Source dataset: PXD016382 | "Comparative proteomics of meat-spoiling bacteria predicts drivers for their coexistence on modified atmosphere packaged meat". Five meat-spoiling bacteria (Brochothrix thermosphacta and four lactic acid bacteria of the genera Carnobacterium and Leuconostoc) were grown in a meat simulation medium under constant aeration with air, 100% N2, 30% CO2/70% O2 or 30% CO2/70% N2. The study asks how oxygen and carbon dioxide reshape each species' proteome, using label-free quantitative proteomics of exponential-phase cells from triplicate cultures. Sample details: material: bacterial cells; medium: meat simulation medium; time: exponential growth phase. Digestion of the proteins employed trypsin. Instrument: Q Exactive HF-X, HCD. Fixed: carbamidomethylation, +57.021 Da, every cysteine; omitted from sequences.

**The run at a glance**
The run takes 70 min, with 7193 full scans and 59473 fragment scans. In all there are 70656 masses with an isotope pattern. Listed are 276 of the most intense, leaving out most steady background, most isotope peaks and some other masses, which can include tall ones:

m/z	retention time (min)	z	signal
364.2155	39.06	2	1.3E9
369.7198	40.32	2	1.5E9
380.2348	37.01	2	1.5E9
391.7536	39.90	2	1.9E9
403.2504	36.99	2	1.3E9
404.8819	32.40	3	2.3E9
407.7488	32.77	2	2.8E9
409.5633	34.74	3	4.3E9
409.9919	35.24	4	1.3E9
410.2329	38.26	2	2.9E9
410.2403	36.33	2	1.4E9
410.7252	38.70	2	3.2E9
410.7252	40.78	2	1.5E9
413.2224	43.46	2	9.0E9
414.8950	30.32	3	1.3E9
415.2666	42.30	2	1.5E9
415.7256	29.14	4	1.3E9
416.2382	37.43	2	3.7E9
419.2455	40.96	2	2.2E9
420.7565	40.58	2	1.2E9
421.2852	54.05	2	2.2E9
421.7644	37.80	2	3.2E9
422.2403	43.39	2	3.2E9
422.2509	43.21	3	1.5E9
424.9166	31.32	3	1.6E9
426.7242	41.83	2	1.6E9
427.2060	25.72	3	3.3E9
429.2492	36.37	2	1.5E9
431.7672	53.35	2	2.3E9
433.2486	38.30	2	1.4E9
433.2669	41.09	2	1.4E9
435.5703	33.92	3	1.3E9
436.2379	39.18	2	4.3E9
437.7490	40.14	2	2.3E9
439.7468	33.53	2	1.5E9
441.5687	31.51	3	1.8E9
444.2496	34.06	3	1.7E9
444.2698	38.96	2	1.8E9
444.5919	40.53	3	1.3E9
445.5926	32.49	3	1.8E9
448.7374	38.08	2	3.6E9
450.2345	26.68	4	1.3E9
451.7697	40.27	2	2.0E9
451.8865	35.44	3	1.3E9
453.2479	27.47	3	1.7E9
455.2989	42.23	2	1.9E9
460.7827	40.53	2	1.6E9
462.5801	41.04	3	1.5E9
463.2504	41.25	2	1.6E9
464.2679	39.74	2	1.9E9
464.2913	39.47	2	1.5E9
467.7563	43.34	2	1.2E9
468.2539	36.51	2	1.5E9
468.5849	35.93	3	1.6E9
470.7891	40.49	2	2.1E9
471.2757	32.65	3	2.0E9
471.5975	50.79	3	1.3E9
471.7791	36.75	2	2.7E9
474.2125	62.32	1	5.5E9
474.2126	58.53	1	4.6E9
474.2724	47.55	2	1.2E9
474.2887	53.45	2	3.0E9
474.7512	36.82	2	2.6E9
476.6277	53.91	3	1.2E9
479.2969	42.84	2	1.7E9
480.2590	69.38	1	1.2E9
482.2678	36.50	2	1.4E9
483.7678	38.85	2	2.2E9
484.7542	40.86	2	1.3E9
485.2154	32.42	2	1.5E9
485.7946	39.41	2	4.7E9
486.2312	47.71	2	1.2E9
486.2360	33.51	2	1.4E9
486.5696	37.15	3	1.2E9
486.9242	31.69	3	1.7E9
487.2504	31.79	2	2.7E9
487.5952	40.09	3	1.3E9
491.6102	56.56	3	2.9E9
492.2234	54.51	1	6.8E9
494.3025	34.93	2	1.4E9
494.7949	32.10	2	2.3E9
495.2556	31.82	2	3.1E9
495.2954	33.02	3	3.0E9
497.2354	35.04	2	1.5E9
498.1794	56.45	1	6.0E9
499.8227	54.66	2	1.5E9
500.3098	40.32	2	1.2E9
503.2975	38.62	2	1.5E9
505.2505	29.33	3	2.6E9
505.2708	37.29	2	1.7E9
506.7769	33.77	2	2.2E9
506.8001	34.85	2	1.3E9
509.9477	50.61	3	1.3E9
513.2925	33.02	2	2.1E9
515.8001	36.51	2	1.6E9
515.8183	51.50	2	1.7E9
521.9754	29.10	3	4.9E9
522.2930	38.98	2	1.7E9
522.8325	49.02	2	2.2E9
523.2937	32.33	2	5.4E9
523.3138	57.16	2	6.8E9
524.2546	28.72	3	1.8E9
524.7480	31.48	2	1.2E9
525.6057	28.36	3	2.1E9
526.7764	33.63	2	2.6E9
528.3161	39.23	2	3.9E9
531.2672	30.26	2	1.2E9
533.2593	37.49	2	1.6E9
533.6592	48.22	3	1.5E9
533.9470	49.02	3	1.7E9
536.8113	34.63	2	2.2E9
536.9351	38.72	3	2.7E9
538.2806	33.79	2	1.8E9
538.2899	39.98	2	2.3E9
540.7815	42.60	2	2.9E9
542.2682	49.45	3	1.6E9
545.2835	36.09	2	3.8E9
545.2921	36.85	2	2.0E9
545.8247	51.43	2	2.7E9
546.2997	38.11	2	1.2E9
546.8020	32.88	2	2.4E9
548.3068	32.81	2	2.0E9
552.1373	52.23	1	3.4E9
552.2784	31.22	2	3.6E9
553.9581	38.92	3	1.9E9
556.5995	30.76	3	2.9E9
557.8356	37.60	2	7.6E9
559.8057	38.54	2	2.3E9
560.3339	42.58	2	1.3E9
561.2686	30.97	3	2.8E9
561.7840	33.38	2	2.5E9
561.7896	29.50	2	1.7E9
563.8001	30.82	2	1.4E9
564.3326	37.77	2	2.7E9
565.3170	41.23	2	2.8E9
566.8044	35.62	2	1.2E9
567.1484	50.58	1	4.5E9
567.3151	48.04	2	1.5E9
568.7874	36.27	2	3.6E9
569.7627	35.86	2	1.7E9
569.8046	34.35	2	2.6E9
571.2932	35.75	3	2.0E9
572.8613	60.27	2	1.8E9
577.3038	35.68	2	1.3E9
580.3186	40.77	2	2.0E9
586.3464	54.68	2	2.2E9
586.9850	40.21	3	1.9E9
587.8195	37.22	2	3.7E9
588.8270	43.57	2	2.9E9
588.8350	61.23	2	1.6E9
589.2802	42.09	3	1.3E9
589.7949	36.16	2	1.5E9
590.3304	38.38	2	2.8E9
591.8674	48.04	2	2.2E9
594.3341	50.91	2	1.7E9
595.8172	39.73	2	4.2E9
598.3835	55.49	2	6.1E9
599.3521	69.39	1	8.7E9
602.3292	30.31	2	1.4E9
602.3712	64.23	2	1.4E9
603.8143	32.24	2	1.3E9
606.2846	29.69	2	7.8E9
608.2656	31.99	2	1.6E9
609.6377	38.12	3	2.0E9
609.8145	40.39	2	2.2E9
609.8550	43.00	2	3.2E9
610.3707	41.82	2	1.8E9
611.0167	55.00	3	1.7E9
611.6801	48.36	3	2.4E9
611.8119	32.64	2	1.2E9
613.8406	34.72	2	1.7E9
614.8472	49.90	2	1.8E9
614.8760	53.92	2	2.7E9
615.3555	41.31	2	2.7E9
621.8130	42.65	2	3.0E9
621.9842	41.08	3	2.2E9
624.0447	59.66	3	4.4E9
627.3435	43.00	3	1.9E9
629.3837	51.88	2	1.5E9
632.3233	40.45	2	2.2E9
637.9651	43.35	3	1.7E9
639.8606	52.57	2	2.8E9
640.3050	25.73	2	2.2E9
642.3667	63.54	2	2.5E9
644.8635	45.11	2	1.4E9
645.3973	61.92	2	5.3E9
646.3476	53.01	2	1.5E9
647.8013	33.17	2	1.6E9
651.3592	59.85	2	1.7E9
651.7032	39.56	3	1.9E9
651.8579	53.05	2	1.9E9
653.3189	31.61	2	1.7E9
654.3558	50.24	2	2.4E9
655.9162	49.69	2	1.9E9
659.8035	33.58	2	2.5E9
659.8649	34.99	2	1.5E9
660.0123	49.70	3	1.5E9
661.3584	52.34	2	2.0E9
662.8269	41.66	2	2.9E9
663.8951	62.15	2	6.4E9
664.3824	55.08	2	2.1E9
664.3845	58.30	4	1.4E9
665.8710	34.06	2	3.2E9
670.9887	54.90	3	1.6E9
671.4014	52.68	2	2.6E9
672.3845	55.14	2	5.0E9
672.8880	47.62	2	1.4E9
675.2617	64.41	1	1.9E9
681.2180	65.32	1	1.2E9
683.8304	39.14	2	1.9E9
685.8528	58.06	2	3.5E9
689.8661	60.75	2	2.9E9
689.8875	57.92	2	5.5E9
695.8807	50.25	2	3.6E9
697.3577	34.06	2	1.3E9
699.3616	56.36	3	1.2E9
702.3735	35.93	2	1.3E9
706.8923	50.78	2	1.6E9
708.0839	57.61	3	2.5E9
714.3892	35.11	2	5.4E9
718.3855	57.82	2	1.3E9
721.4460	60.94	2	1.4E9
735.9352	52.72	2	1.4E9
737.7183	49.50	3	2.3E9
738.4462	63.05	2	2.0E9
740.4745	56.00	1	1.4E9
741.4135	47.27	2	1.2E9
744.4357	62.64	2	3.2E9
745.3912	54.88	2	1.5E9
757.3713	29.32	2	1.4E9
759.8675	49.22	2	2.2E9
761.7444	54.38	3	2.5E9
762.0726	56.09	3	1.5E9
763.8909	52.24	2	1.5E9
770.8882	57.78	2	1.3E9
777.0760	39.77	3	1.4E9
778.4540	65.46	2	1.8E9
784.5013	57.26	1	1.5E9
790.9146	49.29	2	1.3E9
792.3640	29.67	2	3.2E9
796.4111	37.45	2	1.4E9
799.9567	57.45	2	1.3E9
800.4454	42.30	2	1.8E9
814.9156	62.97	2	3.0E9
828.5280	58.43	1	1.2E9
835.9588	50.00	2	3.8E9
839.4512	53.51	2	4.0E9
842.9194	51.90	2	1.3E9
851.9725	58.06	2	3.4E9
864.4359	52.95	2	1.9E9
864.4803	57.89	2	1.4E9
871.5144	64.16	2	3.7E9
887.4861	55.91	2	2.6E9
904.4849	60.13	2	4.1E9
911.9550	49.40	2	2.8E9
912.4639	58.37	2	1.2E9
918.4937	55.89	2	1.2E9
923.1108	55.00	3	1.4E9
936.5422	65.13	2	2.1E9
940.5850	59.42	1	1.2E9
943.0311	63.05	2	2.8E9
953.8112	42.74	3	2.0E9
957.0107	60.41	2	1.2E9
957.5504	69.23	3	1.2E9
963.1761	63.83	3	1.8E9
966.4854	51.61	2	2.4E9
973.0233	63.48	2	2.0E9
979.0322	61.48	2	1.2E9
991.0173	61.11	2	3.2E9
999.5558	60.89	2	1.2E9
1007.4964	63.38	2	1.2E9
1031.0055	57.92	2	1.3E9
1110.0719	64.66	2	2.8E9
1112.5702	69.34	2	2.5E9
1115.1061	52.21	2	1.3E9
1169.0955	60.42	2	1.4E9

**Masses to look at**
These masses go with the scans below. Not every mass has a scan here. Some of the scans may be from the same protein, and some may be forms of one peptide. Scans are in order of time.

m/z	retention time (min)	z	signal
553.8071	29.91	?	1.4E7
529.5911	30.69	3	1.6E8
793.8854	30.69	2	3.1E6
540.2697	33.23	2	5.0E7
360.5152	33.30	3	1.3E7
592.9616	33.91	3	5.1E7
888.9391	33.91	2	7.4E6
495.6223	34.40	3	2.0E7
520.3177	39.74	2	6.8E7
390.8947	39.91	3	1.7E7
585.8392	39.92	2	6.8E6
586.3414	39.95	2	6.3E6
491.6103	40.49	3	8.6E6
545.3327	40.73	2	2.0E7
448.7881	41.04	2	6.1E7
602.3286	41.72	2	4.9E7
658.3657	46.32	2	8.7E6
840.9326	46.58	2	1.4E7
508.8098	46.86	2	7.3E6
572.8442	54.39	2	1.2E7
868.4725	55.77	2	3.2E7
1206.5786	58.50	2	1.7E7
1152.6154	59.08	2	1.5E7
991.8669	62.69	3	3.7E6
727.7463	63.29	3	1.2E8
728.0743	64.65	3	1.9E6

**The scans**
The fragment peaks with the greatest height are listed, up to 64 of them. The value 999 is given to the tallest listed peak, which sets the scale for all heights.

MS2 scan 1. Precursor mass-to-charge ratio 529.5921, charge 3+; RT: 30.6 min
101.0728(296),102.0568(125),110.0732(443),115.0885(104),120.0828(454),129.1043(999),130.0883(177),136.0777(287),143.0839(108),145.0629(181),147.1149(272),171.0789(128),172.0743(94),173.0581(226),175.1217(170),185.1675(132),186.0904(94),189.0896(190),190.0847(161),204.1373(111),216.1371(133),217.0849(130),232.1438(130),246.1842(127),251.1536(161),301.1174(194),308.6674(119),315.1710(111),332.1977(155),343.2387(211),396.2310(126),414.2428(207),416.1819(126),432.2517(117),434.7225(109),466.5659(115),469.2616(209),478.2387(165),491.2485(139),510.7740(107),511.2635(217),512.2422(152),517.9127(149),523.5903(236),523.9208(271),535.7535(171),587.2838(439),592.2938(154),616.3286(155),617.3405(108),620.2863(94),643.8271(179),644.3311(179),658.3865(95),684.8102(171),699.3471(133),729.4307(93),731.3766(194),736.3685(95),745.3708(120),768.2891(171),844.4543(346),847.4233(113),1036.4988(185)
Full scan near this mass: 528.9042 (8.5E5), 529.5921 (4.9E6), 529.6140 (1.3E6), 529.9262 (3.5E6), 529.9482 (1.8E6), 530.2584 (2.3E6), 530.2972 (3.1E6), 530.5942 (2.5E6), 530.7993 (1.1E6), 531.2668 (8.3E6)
Interpreted peaks: y(1) (147.1149); y(2) (204.1373); y(3) (332.1977); y(4) (469.2616); y(5) (616.3286); y(5)^2 (308.6674); y(6) (745.3708); y(8) (1036.4988); y(9)^2 (587.2838); y(10)^2 (643.8271); y(12)^2 (736.3685); y(12)^3 (491.2485); b(2) (173.0581); b(3) (301.1174); y(1)-H2O (129.1043); y(1)-NH3 (130.0883); y(3)-NH3 (315.1710); y(11)-NH3^2 (699.3471); a(2) (145.0629); prec-H2O^3 (523.5903); imm Q (101.0728); imm E (102.0568); imm H (110.0732); imm F (120.0828); imm Y (136.0777); prec-H2O^3 M+1 (523.9208); y(10)^2 M+1 (644.3311)
Assignment: DGQIHYQEFHQGK
Confidence: very high, 99%
From: DNA gyrase subunit B (gyrB, A0AAW8RA03)

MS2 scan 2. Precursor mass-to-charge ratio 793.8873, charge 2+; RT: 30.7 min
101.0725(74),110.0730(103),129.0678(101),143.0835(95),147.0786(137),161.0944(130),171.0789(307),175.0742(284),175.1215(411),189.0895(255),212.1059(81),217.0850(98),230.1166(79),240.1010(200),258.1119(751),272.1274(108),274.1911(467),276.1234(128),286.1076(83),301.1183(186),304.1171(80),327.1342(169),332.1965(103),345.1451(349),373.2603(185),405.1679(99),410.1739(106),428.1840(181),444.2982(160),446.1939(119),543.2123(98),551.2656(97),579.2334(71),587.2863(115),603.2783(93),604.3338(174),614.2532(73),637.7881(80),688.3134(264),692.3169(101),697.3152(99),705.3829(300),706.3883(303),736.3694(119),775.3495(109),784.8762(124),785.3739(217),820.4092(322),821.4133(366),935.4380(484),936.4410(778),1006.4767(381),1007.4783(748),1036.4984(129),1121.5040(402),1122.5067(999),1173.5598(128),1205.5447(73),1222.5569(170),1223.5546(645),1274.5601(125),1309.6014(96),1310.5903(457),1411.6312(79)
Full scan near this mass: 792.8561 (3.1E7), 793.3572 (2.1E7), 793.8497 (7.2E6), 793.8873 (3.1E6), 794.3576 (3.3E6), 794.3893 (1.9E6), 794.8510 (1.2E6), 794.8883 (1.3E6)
Same neutral mass as scan 1, at another charge and at about the same time. Recurring here: that scan's b(3), y(3), y(8), y(9)^2 and y(12)^2.
Interpreted peaks: y(3) (332.1965); y(8) (1036.4984); y(9) (1173.5598); y(9)^2 (587.2863); y(12)^2 (736.3694); b(3) (301.1183); b(5) (551.2656); b(11)^2 (692.3169); prec-H2O^2 (784.8762); prec-NH3^2 (785.3739); imm Q (101.0725); imm H (110.0730)
Assignment: DGQIHYQEFHQGK
Confidence: high, 90%
From: DNA gyrase subunit B (gyrB, A0AAW8RA03)
Probably mixed in: SSTSTDANDTCAVVR/2 at m/z 792.36, with b(2) (175.0742); y(1) (175.1215); y(2) (274.1911); b(3) (276.1234); y(3) (373.2603); y(4) (444.2982); b(6) (579.2334); y(5) (604.3338); y(6) (705.3829); y(7) (820.4092)

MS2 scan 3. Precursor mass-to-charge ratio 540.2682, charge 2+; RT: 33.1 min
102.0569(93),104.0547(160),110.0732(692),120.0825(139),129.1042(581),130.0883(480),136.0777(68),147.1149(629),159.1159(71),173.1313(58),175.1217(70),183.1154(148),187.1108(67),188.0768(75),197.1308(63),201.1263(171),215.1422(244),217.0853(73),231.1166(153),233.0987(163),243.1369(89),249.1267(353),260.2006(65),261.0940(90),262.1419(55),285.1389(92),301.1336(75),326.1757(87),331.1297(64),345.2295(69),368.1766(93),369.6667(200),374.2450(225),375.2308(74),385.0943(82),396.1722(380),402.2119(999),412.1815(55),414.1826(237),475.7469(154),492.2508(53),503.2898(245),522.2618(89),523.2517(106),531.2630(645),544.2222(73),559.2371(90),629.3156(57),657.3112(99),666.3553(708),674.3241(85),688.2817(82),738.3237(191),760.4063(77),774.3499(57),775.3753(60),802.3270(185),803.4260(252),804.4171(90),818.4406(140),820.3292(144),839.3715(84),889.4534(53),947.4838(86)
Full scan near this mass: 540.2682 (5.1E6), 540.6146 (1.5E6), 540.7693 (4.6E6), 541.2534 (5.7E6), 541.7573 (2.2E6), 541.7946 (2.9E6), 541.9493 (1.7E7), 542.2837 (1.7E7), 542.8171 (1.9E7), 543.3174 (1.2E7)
Interpreted peaks: y(1) (147.1149); y(2) (260.2006); y(4) (374.2450); y(5) (503.2898); y(6) (666.3553); y(7)^2 (402.2119); y(8)^2 (475.7469); b(3) (414.1826); y(1)-H2O (129.1042); y(1)-NH3 (130.0883); b(3)-H2O (396.1722); b(4)-H2O (559.2371); b(5)-H2O (688.2817); b(7)-H2O (802.3270); a(1) (102.0569); a(2) (249.1267); prec-H2O^2 (531.2630); internal-FH (285.1389); internal-HY (301.1336); imm H (110.0732); imm F (120.0825); imm Y (136.0777)
Assignment: EFHYEGGIK
Confidence: very high, 99%
From: DNA gyrase subunit B (gyrB, A0AAW8RA03)

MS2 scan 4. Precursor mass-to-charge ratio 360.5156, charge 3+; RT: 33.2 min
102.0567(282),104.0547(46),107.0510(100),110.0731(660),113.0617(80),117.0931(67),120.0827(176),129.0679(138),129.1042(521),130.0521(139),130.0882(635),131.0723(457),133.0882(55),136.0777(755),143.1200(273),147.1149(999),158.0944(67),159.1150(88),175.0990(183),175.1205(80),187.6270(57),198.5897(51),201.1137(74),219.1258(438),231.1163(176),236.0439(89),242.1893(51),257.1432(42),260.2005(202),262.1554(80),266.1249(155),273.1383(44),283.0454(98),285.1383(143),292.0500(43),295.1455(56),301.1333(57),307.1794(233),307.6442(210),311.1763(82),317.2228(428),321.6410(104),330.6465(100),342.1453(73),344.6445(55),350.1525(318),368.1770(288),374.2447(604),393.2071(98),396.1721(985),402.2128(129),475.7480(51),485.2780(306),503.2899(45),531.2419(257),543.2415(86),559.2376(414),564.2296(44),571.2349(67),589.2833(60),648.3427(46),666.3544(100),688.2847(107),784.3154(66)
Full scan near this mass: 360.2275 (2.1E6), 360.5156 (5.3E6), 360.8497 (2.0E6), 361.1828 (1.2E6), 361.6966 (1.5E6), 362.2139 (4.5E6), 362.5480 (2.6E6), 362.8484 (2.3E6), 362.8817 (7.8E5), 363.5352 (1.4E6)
The same neutral mass as scan 3, in a different charge state and at about the same time. Shared peaks include scan 3's y(1), y(2), y(4), y(5), y(6), y(7)^2 and y(8)^2.
Interpreted peaks: y(1) (147.1149); y(2) (260.2005); y(3) (317.2228); y(3)^2 (159.1150); y(4) (374.2447); y(4)^2 (187.6270); y(5) (503.2899); y(6) (666.3544); y(7)^2 (402.2128); y(8)^2 (475.7480); y(1)-H2O (129.1042); y(1)-NH3 (130.0882); y(2)-H2O (242.1893); y(5)-H2O (485.2780); y(6)-H2O (648.3427); y(7)-H2O^2 (393.2071); b(3)-H2O (396.1721); b(3)-H2O^2 (198.5897); b(4)-H2O (559.2376); b(5)-H2O (688.2847); b(5)-H2O^2 (344.6445); a(1) (102.0567); internal-FH-CO (257.1432); internal-HY-CO (273.1383); internal-FH (285.1383); internal-HY (301.1333); imm H (110.0731); imm F (120.0827); imm Y (136.0777)
Assignment: EFHYEGGIK
Confidence: very high, 99%
From: DNA gyrase subunit B (gyrB, A0AAW8RA03)

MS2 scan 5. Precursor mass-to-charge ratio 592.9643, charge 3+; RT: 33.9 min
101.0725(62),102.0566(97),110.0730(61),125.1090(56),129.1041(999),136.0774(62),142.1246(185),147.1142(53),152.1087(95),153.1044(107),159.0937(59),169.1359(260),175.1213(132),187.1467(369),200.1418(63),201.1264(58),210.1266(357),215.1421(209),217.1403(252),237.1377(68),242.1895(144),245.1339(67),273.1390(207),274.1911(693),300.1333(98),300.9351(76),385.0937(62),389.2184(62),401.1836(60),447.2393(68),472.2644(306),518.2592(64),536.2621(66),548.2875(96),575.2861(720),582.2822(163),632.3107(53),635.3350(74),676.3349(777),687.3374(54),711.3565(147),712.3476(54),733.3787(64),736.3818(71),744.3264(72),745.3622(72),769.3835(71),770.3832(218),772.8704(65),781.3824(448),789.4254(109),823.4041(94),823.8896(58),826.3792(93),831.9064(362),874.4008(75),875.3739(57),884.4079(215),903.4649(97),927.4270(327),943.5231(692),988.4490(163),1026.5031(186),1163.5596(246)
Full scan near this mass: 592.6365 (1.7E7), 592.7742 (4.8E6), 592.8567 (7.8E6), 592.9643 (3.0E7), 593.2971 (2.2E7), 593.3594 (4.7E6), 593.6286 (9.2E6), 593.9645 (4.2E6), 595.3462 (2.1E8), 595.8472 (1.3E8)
Interpreted peaks: y(1) (175.1213); y(2) (274.1911); y(3) (389.2184); y(4) (518.2592); y(5) (575.2861); y(6) (676.3349); y(7) (789.4254); y(8) (903.4649); b(2) (245.1339); b(6) (745.3622); b(7) (874.4008); b(8) (988.4490); y(14)-NH3^2 (823.8896); a(2) (217.1403); imm E (102.0566)
Assignment: LMKENEENLTGEDVR
Confidence: high, 90%
From: DNA gyrase subunit B (gyrB, A0AAW8RA03)
Probably mixed in: LTGNQVHVTDYTNASR/3 at m/z 592.64, with b(2) (215.1421); y(4) (447.2393); y(5) (548.2875); y(7) (826.3792); y(8) (927.4270); y(9) (1026.5031); y(10) (1163.5596)

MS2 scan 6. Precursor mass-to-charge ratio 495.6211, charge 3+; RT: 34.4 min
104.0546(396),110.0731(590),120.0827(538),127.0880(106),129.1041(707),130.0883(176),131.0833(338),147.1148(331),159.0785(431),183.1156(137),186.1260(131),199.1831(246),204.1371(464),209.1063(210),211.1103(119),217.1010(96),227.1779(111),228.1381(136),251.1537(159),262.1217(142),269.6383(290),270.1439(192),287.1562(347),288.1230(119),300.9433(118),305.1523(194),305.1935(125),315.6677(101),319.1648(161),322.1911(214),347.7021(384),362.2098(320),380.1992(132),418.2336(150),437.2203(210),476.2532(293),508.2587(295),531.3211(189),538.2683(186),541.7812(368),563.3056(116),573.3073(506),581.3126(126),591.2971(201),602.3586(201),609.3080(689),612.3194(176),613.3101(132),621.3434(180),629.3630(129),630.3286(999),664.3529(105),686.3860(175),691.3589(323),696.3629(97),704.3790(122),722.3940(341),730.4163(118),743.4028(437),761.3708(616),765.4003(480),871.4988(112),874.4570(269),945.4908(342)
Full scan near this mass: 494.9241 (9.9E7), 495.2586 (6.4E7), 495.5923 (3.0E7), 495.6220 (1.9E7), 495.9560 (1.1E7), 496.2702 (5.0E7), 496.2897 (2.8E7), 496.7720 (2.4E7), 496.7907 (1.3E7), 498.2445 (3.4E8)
Interpreted peaks: no assignments
Assignment: not identified

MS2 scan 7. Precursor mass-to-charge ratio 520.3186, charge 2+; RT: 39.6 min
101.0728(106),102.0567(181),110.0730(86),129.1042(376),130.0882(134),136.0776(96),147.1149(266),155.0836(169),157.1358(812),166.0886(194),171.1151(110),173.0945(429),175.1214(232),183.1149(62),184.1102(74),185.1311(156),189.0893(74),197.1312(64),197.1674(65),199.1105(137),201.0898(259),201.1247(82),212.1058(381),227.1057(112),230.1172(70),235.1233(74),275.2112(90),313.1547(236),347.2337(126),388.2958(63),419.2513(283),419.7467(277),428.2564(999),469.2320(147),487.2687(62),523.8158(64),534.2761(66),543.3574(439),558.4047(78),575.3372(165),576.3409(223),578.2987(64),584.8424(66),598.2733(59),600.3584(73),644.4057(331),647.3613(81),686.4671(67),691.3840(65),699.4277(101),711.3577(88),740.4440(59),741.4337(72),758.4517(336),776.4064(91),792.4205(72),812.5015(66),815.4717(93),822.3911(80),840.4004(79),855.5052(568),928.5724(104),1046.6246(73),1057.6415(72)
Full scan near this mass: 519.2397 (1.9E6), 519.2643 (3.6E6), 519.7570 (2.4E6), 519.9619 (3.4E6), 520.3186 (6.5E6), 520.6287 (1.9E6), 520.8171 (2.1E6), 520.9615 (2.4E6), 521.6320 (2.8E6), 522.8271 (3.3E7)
Interpreted peaks: y(1) (147.1149); y(3) (347.2337); y(5) (543.3574); y(6) (644.4057); y(7) (758.4517); y(8) (855.5052); y(8)^2 (428.2564); b(2) (185.1311); y(1)-H2O (129.1042); y(1)-NH3 (130.0882); y(7)-H2O (740.4440); y(8)-H2O^2 (419.2513); y(8)-NH3^2 (419.7467); a(2) (157.1358); internal-TP-CO (171.1151); internal-SI-H2O (183.1149); internal-PN-CO (184.1102); internal-PV (197.1312); internal-TP (199.1105); internal-SI (201.1247); internal-PN (212.1058); internal-PNT (313.1547)
Assignment: AIPNTPVSIK
Confidence: very high, 99%
From: Pyrroline-5-carboxylate reductase (proC, A0A7Z8G4W7)

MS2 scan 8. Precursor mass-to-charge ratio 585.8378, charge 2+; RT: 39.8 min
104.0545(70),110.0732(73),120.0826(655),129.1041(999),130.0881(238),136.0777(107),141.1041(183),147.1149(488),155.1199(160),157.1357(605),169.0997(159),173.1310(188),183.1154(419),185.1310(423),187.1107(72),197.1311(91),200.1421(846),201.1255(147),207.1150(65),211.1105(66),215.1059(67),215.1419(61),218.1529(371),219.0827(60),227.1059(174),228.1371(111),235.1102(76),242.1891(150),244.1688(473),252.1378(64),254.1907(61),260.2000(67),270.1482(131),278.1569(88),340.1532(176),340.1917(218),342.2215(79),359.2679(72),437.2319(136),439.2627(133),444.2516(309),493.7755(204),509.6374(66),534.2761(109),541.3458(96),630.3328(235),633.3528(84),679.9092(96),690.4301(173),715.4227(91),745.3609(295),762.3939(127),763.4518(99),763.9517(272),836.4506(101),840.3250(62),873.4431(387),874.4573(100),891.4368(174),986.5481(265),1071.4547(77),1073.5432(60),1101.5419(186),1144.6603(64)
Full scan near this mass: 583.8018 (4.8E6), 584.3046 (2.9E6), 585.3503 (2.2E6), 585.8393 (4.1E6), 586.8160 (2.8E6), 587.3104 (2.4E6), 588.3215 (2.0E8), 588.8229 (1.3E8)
Interpreted peaks: y(1) (147.1149); y(2) (218.1529); y(4) (444.2516); y(5) (630.3328); y(6) (745.3609); y(7)^2 (437.2319); y(8) (986.5481); y(8)^2 (493.7755); b(2) (185.1310); b(5) (541.3458); y(1)-H2O (129.1041); y(1)-NH3 (130.0881); y(2)-H2O (200.1421); y(2)-NH3 (201.1255); a(2) (157.1357)
Assignment: AILKDWPEAK
Confidence: very high, 99%
From: DNA-binding response regulator (CKN69_11335, A0A2R8A0Y1)

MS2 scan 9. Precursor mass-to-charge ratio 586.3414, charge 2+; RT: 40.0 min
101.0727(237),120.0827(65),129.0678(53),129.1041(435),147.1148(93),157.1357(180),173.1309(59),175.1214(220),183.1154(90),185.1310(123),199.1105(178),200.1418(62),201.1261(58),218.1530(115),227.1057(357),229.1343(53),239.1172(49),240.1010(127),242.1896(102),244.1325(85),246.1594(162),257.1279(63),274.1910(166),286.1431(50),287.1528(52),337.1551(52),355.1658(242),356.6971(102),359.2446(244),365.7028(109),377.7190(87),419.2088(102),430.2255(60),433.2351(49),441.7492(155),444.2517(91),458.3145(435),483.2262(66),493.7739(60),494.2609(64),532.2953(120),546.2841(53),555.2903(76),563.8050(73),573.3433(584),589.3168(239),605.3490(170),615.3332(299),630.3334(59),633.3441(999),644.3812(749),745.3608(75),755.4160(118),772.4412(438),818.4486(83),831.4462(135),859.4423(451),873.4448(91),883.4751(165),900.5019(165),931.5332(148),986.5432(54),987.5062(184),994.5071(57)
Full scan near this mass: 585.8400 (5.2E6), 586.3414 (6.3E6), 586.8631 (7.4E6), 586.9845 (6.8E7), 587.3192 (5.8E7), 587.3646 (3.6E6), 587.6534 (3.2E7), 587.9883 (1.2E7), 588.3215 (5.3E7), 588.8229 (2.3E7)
Interpreted peaks: y(1) (147.1148); y(2) (218.1530); y(4) (444.2517); y(5) (630.3334); y(6) (745.3608); y(8) (986.5432); y(8)^2 (493.7739); b(2) (185.1310); y(1)-H2O (129.1041); y(2)-H2O (200.1418); y(2)-NH3 (201.1261); a(2) (157.1357)
Assignment: AILKDWPEAK picked at isotope +1
Confidence: high, 90%
From: DNA-binding response regulator (CKN69_11335, A0A2R8A0Y1)

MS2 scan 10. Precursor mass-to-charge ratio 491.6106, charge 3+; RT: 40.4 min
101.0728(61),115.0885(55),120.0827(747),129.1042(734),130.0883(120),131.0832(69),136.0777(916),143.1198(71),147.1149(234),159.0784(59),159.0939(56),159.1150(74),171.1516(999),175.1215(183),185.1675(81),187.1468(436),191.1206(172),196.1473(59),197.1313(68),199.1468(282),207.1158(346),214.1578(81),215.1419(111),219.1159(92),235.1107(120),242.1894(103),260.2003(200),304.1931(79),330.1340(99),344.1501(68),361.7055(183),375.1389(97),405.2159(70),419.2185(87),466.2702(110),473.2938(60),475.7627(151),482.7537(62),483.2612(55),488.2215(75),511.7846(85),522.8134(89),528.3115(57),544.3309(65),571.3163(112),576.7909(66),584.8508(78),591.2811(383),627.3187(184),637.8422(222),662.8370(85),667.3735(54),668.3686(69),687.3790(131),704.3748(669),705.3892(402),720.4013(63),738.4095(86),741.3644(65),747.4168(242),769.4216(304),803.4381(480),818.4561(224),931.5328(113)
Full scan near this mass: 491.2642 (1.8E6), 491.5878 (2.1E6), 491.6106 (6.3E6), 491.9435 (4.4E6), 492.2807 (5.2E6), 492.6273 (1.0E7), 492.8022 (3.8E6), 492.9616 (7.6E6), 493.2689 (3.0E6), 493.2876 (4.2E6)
Interpreted peaks: y(1) (175.1215); y(3) (405.2159); y(5) (591.2811); y(7) (803.4381); y(8) (931.5328); y(8)^2 (466.2702); y(9)^2 (522.8134); y(11)^2 (637.8422); y(12)^2 (687.3790); b(2) (199.1468); a(2) (171.1516); internal-VDD (330.1340); internal-DDL (344.1501)
Assignment: VVDDLKVIGETER
Confidence: very high, 99%
From: DNA gyrase subunit B (gyrB, A0AAW8RA03)

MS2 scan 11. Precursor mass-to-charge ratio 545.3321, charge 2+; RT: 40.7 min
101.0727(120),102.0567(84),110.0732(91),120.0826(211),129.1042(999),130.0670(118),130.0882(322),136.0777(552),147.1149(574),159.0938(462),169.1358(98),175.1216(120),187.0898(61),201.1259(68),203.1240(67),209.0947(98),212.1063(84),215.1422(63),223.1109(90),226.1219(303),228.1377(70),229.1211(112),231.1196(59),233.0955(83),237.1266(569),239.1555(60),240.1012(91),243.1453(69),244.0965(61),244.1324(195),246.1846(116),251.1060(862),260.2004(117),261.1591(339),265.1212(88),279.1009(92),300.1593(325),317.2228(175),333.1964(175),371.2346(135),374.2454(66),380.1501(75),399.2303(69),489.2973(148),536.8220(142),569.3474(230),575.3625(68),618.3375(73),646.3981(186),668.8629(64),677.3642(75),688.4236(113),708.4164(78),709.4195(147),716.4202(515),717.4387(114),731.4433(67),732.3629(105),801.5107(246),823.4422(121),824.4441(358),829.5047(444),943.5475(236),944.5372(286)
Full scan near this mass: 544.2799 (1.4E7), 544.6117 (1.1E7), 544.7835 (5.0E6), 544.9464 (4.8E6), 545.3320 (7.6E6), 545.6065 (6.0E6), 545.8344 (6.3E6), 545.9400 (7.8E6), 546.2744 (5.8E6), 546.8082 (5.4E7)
Interpreted peaks: y(1) (147.1149); y(2) (261.1591); y(3) (374.2454); b(5) (569.3474); b(6) (716.4202); b(7) (829.5047); b(8) (943.5475); y(1)-H2O (129.1042); y(1)-NH3 (130.0882); y(2)-NH3 (244.1324); b(2)-NH3 (239.1555); a(6) (688.4236); a(7) (801.5107); prec-NH3^2 (536.8220); imm E (102.0567); imm F (120.0826)
Assignment: VRELAFLNK
Confidence: very high, 98%
From: DNA gyrase subunit B (gyrB, A0AAW8RA03)

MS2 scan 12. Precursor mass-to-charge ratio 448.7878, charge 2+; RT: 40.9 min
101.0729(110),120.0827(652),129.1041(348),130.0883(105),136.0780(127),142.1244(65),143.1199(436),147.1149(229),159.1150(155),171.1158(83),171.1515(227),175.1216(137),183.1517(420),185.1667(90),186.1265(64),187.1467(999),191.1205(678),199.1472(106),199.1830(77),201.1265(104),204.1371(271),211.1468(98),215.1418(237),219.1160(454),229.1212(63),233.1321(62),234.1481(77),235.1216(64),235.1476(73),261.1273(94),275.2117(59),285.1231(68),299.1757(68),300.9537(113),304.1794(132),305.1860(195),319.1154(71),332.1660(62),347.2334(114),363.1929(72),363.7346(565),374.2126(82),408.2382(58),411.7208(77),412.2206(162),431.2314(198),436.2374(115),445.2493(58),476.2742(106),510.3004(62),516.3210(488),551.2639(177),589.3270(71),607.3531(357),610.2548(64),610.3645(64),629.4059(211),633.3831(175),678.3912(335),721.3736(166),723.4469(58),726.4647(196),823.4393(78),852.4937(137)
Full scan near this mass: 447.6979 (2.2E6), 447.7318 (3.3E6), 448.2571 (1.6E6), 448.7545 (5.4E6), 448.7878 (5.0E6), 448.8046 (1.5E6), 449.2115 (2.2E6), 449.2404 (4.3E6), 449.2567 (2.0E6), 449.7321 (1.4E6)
Interpreted peaks: y(1) (147.1149); y(5) (516.3210); y(6) (629.4059); y(7) (726.4647); y(7)^2 (363.7346); b(2) (171.1158); y(1)-H2O (129.1041); y(1)-NH3 (130.0883); y(2)-NH3 (201.1265); a(2) (143.1199); internal-GIQ (299.1757); imm Q (101.0729)
Assignment: GIPIGIQAK
Confidence: very high, 99%
From: DNA gyrase subunit B (gyrB, A0AAW8RA03)
Probably mixed in: AFAPYLSK/2 at m/z 448.75, with b(2) (219.1160); y(2) (234.1481); y(3) (347.2334); y(4) (510.3004); y(5) (607.3531); y(6) (678.3912)

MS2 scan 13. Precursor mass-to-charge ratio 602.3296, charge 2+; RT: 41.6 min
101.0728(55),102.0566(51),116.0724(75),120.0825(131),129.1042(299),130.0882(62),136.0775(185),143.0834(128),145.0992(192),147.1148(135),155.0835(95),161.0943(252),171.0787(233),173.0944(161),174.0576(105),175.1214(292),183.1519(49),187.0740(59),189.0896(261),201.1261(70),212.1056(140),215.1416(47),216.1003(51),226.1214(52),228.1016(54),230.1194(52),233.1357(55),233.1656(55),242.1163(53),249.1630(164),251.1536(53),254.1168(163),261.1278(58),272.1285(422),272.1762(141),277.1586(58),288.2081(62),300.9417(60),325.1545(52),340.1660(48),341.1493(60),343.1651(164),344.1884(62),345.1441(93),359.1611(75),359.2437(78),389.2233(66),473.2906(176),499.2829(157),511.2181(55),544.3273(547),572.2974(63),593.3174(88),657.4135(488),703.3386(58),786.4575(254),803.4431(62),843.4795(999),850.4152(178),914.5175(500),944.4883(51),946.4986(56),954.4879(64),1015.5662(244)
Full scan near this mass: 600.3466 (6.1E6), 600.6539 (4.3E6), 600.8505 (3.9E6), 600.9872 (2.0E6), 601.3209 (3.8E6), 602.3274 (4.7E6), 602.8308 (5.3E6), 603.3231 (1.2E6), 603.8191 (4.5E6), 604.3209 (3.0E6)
Interpreted peaks: y(1) (175.1214); y(2) (288.2081); y(3) (359.2437); y(4) (473.2906); y(5) (544.3273); y(6) (657.4135); y(7) (786.4575); y(8) (843.4795); y(9) (914.5175); y(10) (1015.5662); b(2) (189.0896); y(10)-H2O^2 (499.2829); b(2)-H2O (171.0787); b(3)-H2O (272.1285); b(4)-H2O (343.1651); a(2) (161.0943); prec-H2O^2 (593.3174); internal-TA-CO (145.0992); internal-TA-H2O (155.0835); internal-TA (173.0944); internal-GE (187.0740); internal-TAGE (359.1611); imm E (102.0566)
Assignment: TSTAGEIANAIR
Confidence: very high, 99%
From: DNA-binding response regulator (CKN69_11335, A0A2R8A0Y1)

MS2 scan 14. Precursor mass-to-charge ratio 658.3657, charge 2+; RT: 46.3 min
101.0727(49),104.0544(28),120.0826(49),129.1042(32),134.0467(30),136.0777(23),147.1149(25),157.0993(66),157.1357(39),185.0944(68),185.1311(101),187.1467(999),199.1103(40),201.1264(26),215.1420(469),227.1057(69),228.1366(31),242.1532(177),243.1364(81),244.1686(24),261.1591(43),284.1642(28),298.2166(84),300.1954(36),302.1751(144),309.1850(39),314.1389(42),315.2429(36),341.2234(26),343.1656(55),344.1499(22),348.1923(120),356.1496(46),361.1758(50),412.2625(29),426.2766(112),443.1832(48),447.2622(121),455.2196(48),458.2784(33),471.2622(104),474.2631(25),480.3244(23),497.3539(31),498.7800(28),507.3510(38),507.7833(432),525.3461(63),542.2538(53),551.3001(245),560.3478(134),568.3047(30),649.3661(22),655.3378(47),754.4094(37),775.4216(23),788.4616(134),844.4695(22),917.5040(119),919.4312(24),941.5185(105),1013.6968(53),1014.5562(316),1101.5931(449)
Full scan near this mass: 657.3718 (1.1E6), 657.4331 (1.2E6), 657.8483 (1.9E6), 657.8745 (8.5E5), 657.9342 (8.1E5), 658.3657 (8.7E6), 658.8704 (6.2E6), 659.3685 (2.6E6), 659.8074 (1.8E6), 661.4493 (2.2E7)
Interpreted peaks: y(1) (147.1149); y(3) (261.1591); y(4) (348.1923); y(5) (447.2622); y(6) (560.3478); y(8) (788.4616); y(9) (917.5040); y(10) (1014.5562); y(10)^2 (507.7833); y(11) (1101.5931); y(11)^2 (551.3001); b(2) (215.1420); b(3) (302.1751); y(1)-H2O (129.1042); y(10)-H2O^2 (498.7800); b(3)-H2O (284.1642); a(2) (187.1467); prec-H2O^2 (649.3661); internal-SP-CO (157.0993); internal-SP (185.0944); internal-PE-CO (199.1103); internal-IS (201.1264); internal-PE (227.1057); internal-IVS (300.1954); internal-SPE (314.1389); internal-PEE (356.1496); internal-SPEE (443.1832); internal-PEEV (455.2196); internal-PEEVI (568.3047)
Assignment: TISPEEVIVSGGK
Confidence: very high, 99%
From: Pyrroline-5-carboxylate reductase (proC, A0A7Z8G4W7)

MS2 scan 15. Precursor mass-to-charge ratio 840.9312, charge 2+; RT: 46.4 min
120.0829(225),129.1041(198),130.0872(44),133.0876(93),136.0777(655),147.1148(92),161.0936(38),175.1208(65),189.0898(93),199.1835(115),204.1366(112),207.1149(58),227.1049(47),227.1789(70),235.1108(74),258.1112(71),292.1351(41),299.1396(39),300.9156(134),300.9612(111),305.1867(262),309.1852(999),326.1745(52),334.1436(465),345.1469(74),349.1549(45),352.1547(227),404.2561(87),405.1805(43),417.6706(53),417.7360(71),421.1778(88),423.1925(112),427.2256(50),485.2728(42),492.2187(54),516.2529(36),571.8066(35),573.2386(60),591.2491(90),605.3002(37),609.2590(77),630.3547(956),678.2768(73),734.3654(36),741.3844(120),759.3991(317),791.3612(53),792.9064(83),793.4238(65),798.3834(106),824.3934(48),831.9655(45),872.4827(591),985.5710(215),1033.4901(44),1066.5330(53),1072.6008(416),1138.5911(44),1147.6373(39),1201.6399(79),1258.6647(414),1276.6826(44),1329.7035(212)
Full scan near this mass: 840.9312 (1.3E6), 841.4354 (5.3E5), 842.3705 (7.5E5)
Interpreted peaks: y(1) (147.1148); y(2) (204.1366); y(3) (305.1867); y(4) (404.2561); y(6) (630.3547); y(7) (759.3991); y(8) (872.4827); y(9) (985.5710); y(10) (1072.6008); y(11) (1201.6399); y(12) (1258.6647); y(13) (1329.7035); b(2) (189.0898); b(3) (352.1547); b(4) (423.1925); b(6) (609.2590); y(1)-H2O (129.1041); y(1)-NH3 (130.0872); y(7)-H2O (741.3844); b(3)-H2O (334.1436); b(4)-H2O (405.1805); b(6)-H2O (591.2491); b(7)-H2O (678.2768); b(8)-H2O (791.3612); b(10)-H2O (1033.4901); a(2) (161.0936); internal-IL-CO (199.1835); internal-YA-CO (207.1149); internal-EP (227.1049); internal-IL (227.1789); internal-YA (235.1108); internal-AGE (258.1112); internal-YAG (292.1351); internal-PEV (326.1745); internal-AGES (345.1469); internal-YAGE (421.1778); internal-PEVT (427.2256); imm Y (136.0777)
Assignment: STYAGESILEPEVTGK
Confidence: very high, 99%
From: DNA-binding response regulator (CKN69_11335, A0A2R8A0Y1)

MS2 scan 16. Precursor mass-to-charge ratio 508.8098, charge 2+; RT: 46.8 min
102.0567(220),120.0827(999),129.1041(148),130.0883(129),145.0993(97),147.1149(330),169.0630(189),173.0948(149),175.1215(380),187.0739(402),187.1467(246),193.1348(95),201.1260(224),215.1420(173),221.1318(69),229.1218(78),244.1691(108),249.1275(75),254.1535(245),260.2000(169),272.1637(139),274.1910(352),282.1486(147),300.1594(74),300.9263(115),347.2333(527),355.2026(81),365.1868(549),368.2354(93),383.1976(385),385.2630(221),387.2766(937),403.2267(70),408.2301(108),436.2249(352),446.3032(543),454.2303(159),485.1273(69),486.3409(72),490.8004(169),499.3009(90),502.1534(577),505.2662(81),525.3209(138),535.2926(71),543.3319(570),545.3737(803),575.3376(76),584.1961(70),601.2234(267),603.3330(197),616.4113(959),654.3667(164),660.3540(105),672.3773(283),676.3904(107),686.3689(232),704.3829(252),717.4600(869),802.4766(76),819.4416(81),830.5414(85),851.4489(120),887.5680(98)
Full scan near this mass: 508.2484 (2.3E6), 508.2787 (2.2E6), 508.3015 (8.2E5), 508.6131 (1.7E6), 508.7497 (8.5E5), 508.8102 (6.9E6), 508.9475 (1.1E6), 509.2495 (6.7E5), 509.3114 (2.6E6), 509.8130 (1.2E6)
Interpreted peaks: y(1) (147.1149); y(2) (260.2000); y(3) (347.2333); y(4) (446.3032); y(5) (545.3737); y(6) (616.4113); y(7) (717.4600); y(8) (830.5414); y(9) (887.5680); b(2) (187.0739); b(3) (300.1594); y(1)-H2O (129.1041); y(1)-NH3 (130.0883); b(2)-H2O (169.0630); b(3)-H2O (282.1486); b(4)-H2O (383.1976); a(1) (102.0567); a(3) (272.1637)
Assignment: EGLTAVVSIK
Confidence: very high, 99%
From: DNA gyrase subunit B (gyrB, A0AAW8RA03)
Probably mixed in: IRDAFTFEGTPIR/3 at m/z 508.28, with y(1) (175.1215); y(3) (385.2630); y(5) (543.3319); b(5) (603.3330); y(6) (672.3773); b(6) (704.3829); y(7) (819.4416); b(7) (851.4489)

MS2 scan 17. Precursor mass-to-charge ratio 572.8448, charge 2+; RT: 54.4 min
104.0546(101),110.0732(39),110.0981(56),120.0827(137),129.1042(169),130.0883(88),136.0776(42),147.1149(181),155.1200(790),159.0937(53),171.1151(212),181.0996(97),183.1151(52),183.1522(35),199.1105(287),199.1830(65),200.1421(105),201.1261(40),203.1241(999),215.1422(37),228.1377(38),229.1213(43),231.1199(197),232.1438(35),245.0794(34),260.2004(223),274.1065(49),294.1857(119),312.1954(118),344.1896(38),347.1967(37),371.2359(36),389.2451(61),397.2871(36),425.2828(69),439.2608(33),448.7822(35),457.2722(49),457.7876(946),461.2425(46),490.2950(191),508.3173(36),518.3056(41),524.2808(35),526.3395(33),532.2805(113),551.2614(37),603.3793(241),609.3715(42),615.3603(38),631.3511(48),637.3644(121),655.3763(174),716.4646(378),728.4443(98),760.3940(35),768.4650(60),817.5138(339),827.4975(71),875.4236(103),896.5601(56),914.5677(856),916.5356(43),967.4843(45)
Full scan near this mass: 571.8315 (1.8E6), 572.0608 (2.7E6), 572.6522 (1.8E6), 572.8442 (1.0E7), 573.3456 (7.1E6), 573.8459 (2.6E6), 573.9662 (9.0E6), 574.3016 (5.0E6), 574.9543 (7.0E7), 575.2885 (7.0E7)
Interpreted peaks: y(1) (147.1149); y(2) (260.2004); y(3) (389.2451); y(4) (490.2950); y(5) (603.3793); y(6) (716.4646); y(7) (817.5138); y(8) (914.5677); y(8)^2 (457.7876); b(2) (231.1199); y(1)-H2O (129.1042); y(1)-NH3 (130.0883); y(3)-H2O (371.2359); y(8)-H2O (896.5601); y(8)-H2O^2 (448.7822); a(2) (203.1241); internal-PT-CO (171.1151); internal-PT-H2O (181.0996); internal-PT (199.1105); internal-TI (215.1422); internal-PTI-H2O (294.1857); internal-PTI (312.1954); internal-PTIL (425.2828); internal-ILTE (457.2722); internal-PTILTE (655.3763); imm M (104.0546)
Assignment: VMPTILTEIK
Confidence: very high, 99%
From: Pyrroline-5-carboxylate reductase (proC, A0A7Z8G4W7)
Probably mixed in: FKIEPIIDEVANAEK/3 at m/z 572.65, with y(3) (347.1967); y(4) (461.2425); b(4) (518.3056); y(5) (532.2805); b(5) (615.3603); y(6) (631.3511); b(6) (728.4443); y(7) (760.3940); y(8) (875.4236)

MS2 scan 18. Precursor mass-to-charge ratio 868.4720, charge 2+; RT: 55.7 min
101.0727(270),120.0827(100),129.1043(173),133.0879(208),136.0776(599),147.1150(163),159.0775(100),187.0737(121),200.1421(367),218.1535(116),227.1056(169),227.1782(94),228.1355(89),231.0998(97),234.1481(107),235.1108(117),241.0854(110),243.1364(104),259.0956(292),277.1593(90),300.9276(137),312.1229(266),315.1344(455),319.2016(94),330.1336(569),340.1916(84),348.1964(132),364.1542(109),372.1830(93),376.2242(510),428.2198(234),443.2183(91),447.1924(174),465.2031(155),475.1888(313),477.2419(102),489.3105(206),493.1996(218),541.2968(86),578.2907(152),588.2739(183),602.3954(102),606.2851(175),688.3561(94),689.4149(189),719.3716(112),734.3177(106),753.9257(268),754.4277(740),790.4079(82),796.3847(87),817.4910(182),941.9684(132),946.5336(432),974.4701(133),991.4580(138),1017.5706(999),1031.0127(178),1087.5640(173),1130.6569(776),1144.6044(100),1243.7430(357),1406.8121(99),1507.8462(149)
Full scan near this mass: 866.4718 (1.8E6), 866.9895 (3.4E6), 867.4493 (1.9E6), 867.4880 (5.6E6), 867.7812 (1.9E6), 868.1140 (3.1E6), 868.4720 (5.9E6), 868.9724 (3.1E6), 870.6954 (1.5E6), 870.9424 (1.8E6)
Interpreted peaks: y(1) (147.1150); y(2) (218.1535); y(3) (319.2016); y(4) (376.2242); y(5) (489.3105); y(6) (602.3954); y(8) (817.4910); y(9) (946.5336); y(10) (1017.5706); y(11) (1130.6569); y(12) (1243.7430); y(13) (1406.8121); b(2) (259.0956); b(3) (330.1336); b(4) (493.1996); b(5) (606.2851); b(6) (719.3716); b(7) (790.4079); y(1)-H2O (129.1043); y(2)-H2O (200.1421); b(2)-H2O (241.0854); b(3)-H2O (312.1229); b(4)-H2O (475.1888); b(5)-H2O (588.2739); a(2) (231.0998); a(4) (465.2031); a(5) (578.2907); internal-GT (159.0775); internal-LL (227.1782); internal-AY (235.1108); internal-YL (277.1593); internal-AYL (348.1964); internal-EAY (364.1542); internal-EAYL (477.2419); imm Q (101.0727); imm Y (136.0776)
Assignment: EEAYLLAEQSLIGTAK
Confidence: very high, 99%
From: Pyrroline-5-carboxylate reductase (proC, A0A7Z8G4W7)

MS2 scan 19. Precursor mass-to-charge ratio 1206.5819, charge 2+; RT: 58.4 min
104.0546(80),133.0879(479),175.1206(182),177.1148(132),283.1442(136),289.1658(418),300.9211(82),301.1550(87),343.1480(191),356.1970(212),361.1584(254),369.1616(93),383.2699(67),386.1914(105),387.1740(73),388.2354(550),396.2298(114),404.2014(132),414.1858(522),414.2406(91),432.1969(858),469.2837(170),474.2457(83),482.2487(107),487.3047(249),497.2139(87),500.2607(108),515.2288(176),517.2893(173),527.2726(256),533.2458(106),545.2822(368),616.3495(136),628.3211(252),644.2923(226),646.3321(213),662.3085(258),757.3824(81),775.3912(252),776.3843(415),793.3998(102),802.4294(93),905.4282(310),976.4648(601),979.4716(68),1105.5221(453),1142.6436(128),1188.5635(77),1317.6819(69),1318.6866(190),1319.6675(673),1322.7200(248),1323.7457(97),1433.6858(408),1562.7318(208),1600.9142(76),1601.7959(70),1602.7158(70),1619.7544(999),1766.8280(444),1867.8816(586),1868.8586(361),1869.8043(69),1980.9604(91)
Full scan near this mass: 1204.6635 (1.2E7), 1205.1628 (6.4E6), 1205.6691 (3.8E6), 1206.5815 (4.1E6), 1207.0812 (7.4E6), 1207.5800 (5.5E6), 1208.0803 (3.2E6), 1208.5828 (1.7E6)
Interpreted peaks: y(1) (175.1206); y(2) (289.1658); y(3) (388.2354); y(4) (487.3047); y(5) (616.3495); y(6) (776.3843); y(7) (905.4282); y(8) (976.4648); y(12) (1433.6858); y(13) (1562.7318); y(14) (1619.7544); y(15) (1766.8280); y(16) (1867.8816); y(17) (1980.9604); b(4) (361.1584); b(5) (432.1969); b(6) (545.2822); b(7) (646.3321); b(8) (793.3998); b(10) (979.4716); y(14)-NH3 (1602.7158); b(4)-H2O (343.1480); b(5)-H2O (414.1858); b(6)-H2O (527.2726); b(7)-H2O (628.3211); b(8)-H2O (775.3912); a(5) (404.2014); a(6) (517.2893); imm M (104.0546)
Assignment: AGMTAITFGENLTEAECEVVNR
Confidence: very high, 99%
From: Pyrroline-5-carboxylate reductase (proC, A0A7Z8G4W7)

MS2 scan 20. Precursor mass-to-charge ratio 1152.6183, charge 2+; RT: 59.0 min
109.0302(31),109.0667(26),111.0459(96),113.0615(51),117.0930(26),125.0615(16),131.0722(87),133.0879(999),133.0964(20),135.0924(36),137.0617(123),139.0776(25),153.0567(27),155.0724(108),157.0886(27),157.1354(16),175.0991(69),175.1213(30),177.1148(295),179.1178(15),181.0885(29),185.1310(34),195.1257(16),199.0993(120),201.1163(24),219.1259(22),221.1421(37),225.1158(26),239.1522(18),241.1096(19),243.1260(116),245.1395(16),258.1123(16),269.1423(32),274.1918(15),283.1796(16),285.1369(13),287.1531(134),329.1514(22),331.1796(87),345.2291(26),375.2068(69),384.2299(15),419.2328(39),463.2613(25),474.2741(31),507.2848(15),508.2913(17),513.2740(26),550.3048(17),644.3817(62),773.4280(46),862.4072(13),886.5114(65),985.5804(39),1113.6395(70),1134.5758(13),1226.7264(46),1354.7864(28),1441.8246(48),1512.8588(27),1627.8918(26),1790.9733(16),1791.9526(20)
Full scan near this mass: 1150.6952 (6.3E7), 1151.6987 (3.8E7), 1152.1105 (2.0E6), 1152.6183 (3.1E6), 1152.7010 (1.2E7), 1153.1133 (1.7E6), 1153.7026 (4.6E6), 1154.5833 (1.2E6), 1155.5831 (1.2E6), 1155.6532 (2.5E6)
Interpreted peaks: y(1) (175.1213); y(2) (274.1918); y(3) (345.2291); y(4) (474.2741); y(6) (644.3817); y(7) (773.4280); y(8) (886.5114); y(9) (985.5804); y(10) (1113.6395); y(11) (1226.7264); y(12) (1354.7864); y(13) (1441.8246); y(14) (1512.8588); y(15) (1627.8918); b(2) (185.1310); b(4) (384.2299); b(5) (513.2740); b(8) (862.4072); a(2) (157.1354)
Assignment: ALAQEYDASQIQVLEGLEAVR picked at isotope +1
Confidence: very high, 99%
From: DNA gyrase subunit B (gyrB, A0AAW8RA03)

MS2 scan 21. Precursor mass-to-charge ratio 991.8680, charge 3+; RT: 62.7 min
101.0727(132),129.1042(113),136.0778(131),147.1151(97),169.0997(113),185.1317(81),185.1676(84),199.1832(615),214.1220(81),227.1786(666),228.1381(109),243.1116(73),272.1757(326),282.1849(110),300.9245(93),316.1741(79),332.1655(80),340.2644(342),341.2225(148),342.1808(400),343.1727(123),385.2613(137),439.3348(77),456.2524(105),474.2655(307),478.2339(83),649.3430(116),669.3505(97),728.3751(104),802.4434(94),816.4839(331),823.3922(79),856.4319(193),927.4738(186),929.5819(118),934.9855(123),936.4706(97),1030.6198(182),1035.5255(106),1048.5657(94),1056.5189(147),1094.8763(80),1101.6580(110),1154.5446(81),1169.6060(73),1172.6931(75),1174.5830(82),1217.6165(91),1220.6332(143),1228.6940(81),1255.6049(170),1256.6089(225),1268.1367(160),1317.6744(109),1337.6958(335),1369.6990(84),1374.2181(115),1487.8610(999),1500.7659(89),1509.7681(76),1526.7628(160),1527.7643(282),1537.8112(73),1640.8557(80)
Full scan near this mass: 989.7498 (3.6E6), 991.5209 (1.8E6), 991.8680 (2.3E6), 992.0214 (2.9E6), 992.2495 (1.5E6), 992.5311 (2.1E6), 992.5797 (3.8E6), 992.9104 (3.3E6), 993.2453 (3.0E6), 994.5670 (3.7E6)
Interpreted peaks: y(1) (147.1151); y(6) (728.3751); y(8) (856.4319); y(9) (927.4738); y(10) (1056.5189); y(11) (1169.6060); y(13) (1337.6958); y(13)^2 (669.3505); y(14) (1500.7659); y(22)^2 (1217.6165); y(23)^2 (1268.1367); y(24)^2 (1317.6744); y(25)^2 (1374.2181); b(2) (227.1786); b(3) (340.2644); b(4) (439.3348); y(1)-H2O (129.1042); a(2) (199.1832); internal-PAL (282.1849); internal-YPA (332.1655); imm Y (136.0778)
Assignment: IIIVTSFIDDEKVYPALEAGASSYMLK
Confidence: high, 90%
From: DNA-binding response regulator (CKN69_11335, A0A2R8A0Y1)

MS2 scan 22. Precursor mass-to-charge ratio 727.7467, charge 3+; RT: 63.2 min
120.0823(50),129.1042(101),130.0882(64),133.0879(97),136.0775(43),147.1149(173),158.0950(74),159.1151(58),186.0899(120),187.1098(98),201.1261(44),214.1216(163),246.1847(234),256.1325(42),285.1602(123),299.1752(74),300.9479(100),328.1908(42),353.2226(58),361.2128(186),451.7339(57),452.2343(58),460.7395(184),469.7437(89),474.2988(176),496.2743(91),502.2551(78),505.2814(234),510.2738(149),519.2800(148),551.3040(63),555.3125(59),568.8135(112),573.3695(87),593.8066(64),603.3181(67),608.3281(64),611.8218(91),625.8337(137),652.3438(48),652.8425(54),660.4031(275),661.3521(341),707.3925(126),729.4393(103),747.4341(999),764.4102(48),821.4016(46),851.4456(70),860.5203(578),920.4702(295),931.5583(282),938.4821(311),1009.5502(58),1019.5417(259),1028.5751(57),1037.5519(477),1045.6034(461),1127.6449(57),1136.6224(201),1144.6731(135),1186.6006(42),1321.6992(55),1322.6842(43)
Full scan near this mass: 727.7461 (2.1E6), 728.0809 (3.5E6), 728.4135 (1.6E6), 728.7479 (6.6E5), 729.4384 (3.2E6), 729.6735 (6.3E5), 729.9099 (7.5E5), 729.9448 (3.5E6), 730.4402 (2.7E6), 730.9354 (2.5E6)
Interpreted peaks: y(1) (147.1149); y(2) (246.1847); y(3) (361.2128); y(4) (474.2988); y(5) (573.3695); y(6) (660.4031); y(7) (747.4341); y(8) (860.5203); y(9) (931.5583); y(10) (1045.6034); y(11) (1144.6731); b(2) (187.1098); b(6) (551.3040); b(7) (608.3281); b(8) (707.3925); b(9) (764.4102); b(10) (851.4456); b(11) (938.4821); b(11)^2 (469.7437); b(12) (1037.5519); b(12)^2 (519.2800); b(13) (1136.6224); b(13)^2 (568.8135); b(14)^2 (625.8337); b(15) (1321.6992); b(15)^2 (661.3521); y(1)-H2O (129.1042); y(1)-NH3 (130.0882); y(10)-NH3 (1028.5751); y(11)-NH3 (1127.6449); b(11)-H2O (920.4702); b(11)-H2O^2 (460.7395); b(12)-H2O (1019.5417); b(12)-H2O^2 (510.2738); b(15)-H2O^2 (652.3438); b(15)-NH3^2 (652.8425); b(22)-NH3^2 (1009.5502); a(2) (159.1151); internal-NA-CO (158.0950); internal-NA (186.0899); internal-LS (201.1261); internal-VN (214.1216); internal-VNA (285.1602); internal-NAL (299.1752); internal-VLD (328.1908)
Assignment: VSGGLHGVGSSVVNALSSVLDVK
Confidence: very high, 99%
From: DNA gyrase subunit B (gyrB, A0AAW8RA03)

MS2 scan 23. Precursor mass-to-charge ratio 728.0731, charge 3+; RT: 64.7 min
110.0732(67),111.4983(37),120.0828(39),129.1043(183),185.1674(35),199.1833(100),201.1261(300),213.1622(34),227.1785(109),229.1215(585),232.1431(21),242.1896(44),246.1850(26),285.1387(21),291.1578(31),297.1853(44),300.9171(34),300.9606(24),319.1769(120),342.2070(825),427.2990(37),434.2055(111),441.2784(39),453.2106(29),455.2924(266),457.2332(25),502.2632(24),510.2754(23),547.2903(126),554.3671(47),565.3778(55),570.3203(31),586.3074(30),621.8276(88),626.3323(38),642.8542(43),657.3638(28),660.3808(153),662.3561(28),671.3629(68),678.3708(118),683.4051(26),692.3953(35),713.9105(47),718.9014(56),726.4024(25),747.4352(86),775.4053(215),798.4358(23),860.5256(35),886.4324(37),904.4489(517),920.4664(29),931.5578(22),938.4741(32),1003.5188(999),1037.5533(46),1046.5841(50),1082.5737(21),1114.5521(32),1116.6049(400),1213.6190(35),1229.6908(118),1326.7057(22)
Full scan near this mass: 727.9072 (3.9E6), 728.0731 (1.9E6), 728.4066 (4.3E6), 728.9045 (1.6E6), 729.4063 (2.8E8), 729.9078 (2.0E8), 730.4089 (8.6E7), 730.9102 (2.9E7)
Against scan 22, this peptide measures about 0.98 Da heavier. Recurring here: that scan's b(11), b(12), y(2), y(7), y(8) and y(9). Shifted by that mass, divided by the ion's charge: that scan's b(14)^2 to 626.3323, y(10) to 1046.5841.
Interpreted peaks: y(2) (246.1850); y(7) (747.4352); y(8) (860.5256); y(9) (931.5578); y(10) (1046.5841); b(11) (938.4741); b(12) (1037.5533); b(14)^2 (626.3323); y(1)-H2O (129.1043); b(11)-H2O (920.4664); b(12)-H2O^2 (510.2754); imm H (110.0732)
Assignment: VSGGLHGVGSSVVN(+0.98)ALSSVLDVK
Confidence: high, 90%
From: DNA gyrase subunit B (gyrB, A0AAW8RA03)

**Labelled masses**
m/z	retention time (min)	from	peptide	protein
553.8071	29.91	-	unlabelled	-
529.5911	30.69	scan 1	DGQIHYQEFHQGK	gyrB
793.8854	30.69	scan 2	DGQIHYQEFHQGK	gyrB
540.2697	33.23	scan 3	EFHYEGGIK	gyrB
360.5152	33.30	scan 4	EFHYEGGIK	gyrB
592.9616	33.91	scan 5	LMKENEENLTGEDVR	gyrB
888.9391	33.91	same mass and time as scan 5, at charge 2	LMKENEENLTGEDVR	gyrB
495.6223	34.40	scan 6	unlabelled	-
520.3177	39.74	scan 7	AIPNTPVSIK	proC
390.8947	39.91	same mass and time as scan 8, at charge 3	AILKDWPEAK	DNA-binding response regulator (A0A2R8A0Y1)
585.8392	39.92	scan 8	AILKDWPEAK	DNA-binding response regulator (A0A2R8A0Y1)
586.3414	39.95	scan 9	AILKDWPEAK picked at isotope +1	DNA-binding response regulator (A0A2R8A0Y1)
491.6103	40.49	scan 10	VVDDLKVIGETER	gyrB
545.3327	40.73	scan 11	VRELAFLNK	gyrB
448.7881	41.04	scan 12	GIPIGIQAK	gyrB
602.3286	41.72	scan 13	TSTAGEIANAIR	DNA-binding response regulator (A0A2R8A0Y1)
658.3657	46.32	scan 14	TISPEEVIVSGGK	proC
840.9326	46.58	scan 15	STYAGESILEPEVTGK	DNA-binding response regulator (A0A2R8A0Y1)
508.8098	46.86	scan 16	EGLTAVVSIK	gyrB
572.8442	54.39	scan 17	VMPTILTEIK	proC
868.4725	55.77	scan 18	EEAYLLAEQSLIGTAK	proC
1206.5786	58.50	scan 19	AGMTAITFGENLTEAECEVVNR	proC
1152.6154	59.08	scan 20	ALAQEYDASQIQVLEGLEAVR picked at isotope +1	gyrB
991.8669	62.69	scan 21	IIIVTSFIDDEKVYPALEAGASSYMLK	DNA-binding response regulator (A0A2R8A0Y1)
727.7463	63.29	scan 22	VSGGLHGVGSSVVNALSSVLDVK	gyrB
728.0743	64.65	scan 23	VSGGLHGVGSSVVN(+0.98)ALSSVLDVK	gyrB

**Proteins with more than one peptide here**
- Scans 1, 2, 3, 4, 5, 10, 11, 12, 16, 20, 22 and 23: 9 peptides of DNA gyrase subunit B (gyrB, A0AAW8RA03). These scans cover residues 10-30, 86-94, 120-142, 146-171, 200-208, 226-234 and 313-337 of its 645 residues.
- Scans 7, 14, 17, 18 and 19: 5 peptides of Pyrroline-5-carboxylate reductase (proC, A0A7Z8G4W7). These scans cover residues 25-37, 73-82, 116-147 and 196-211 of its 262 residues.
- Scans 8, 9, 13, 15 and 21: 4 peptides of DNA-binding response regulator (CKN69_11335, A0A2R8A0Y1). These scans cover residues 68-132 of its 210 residues.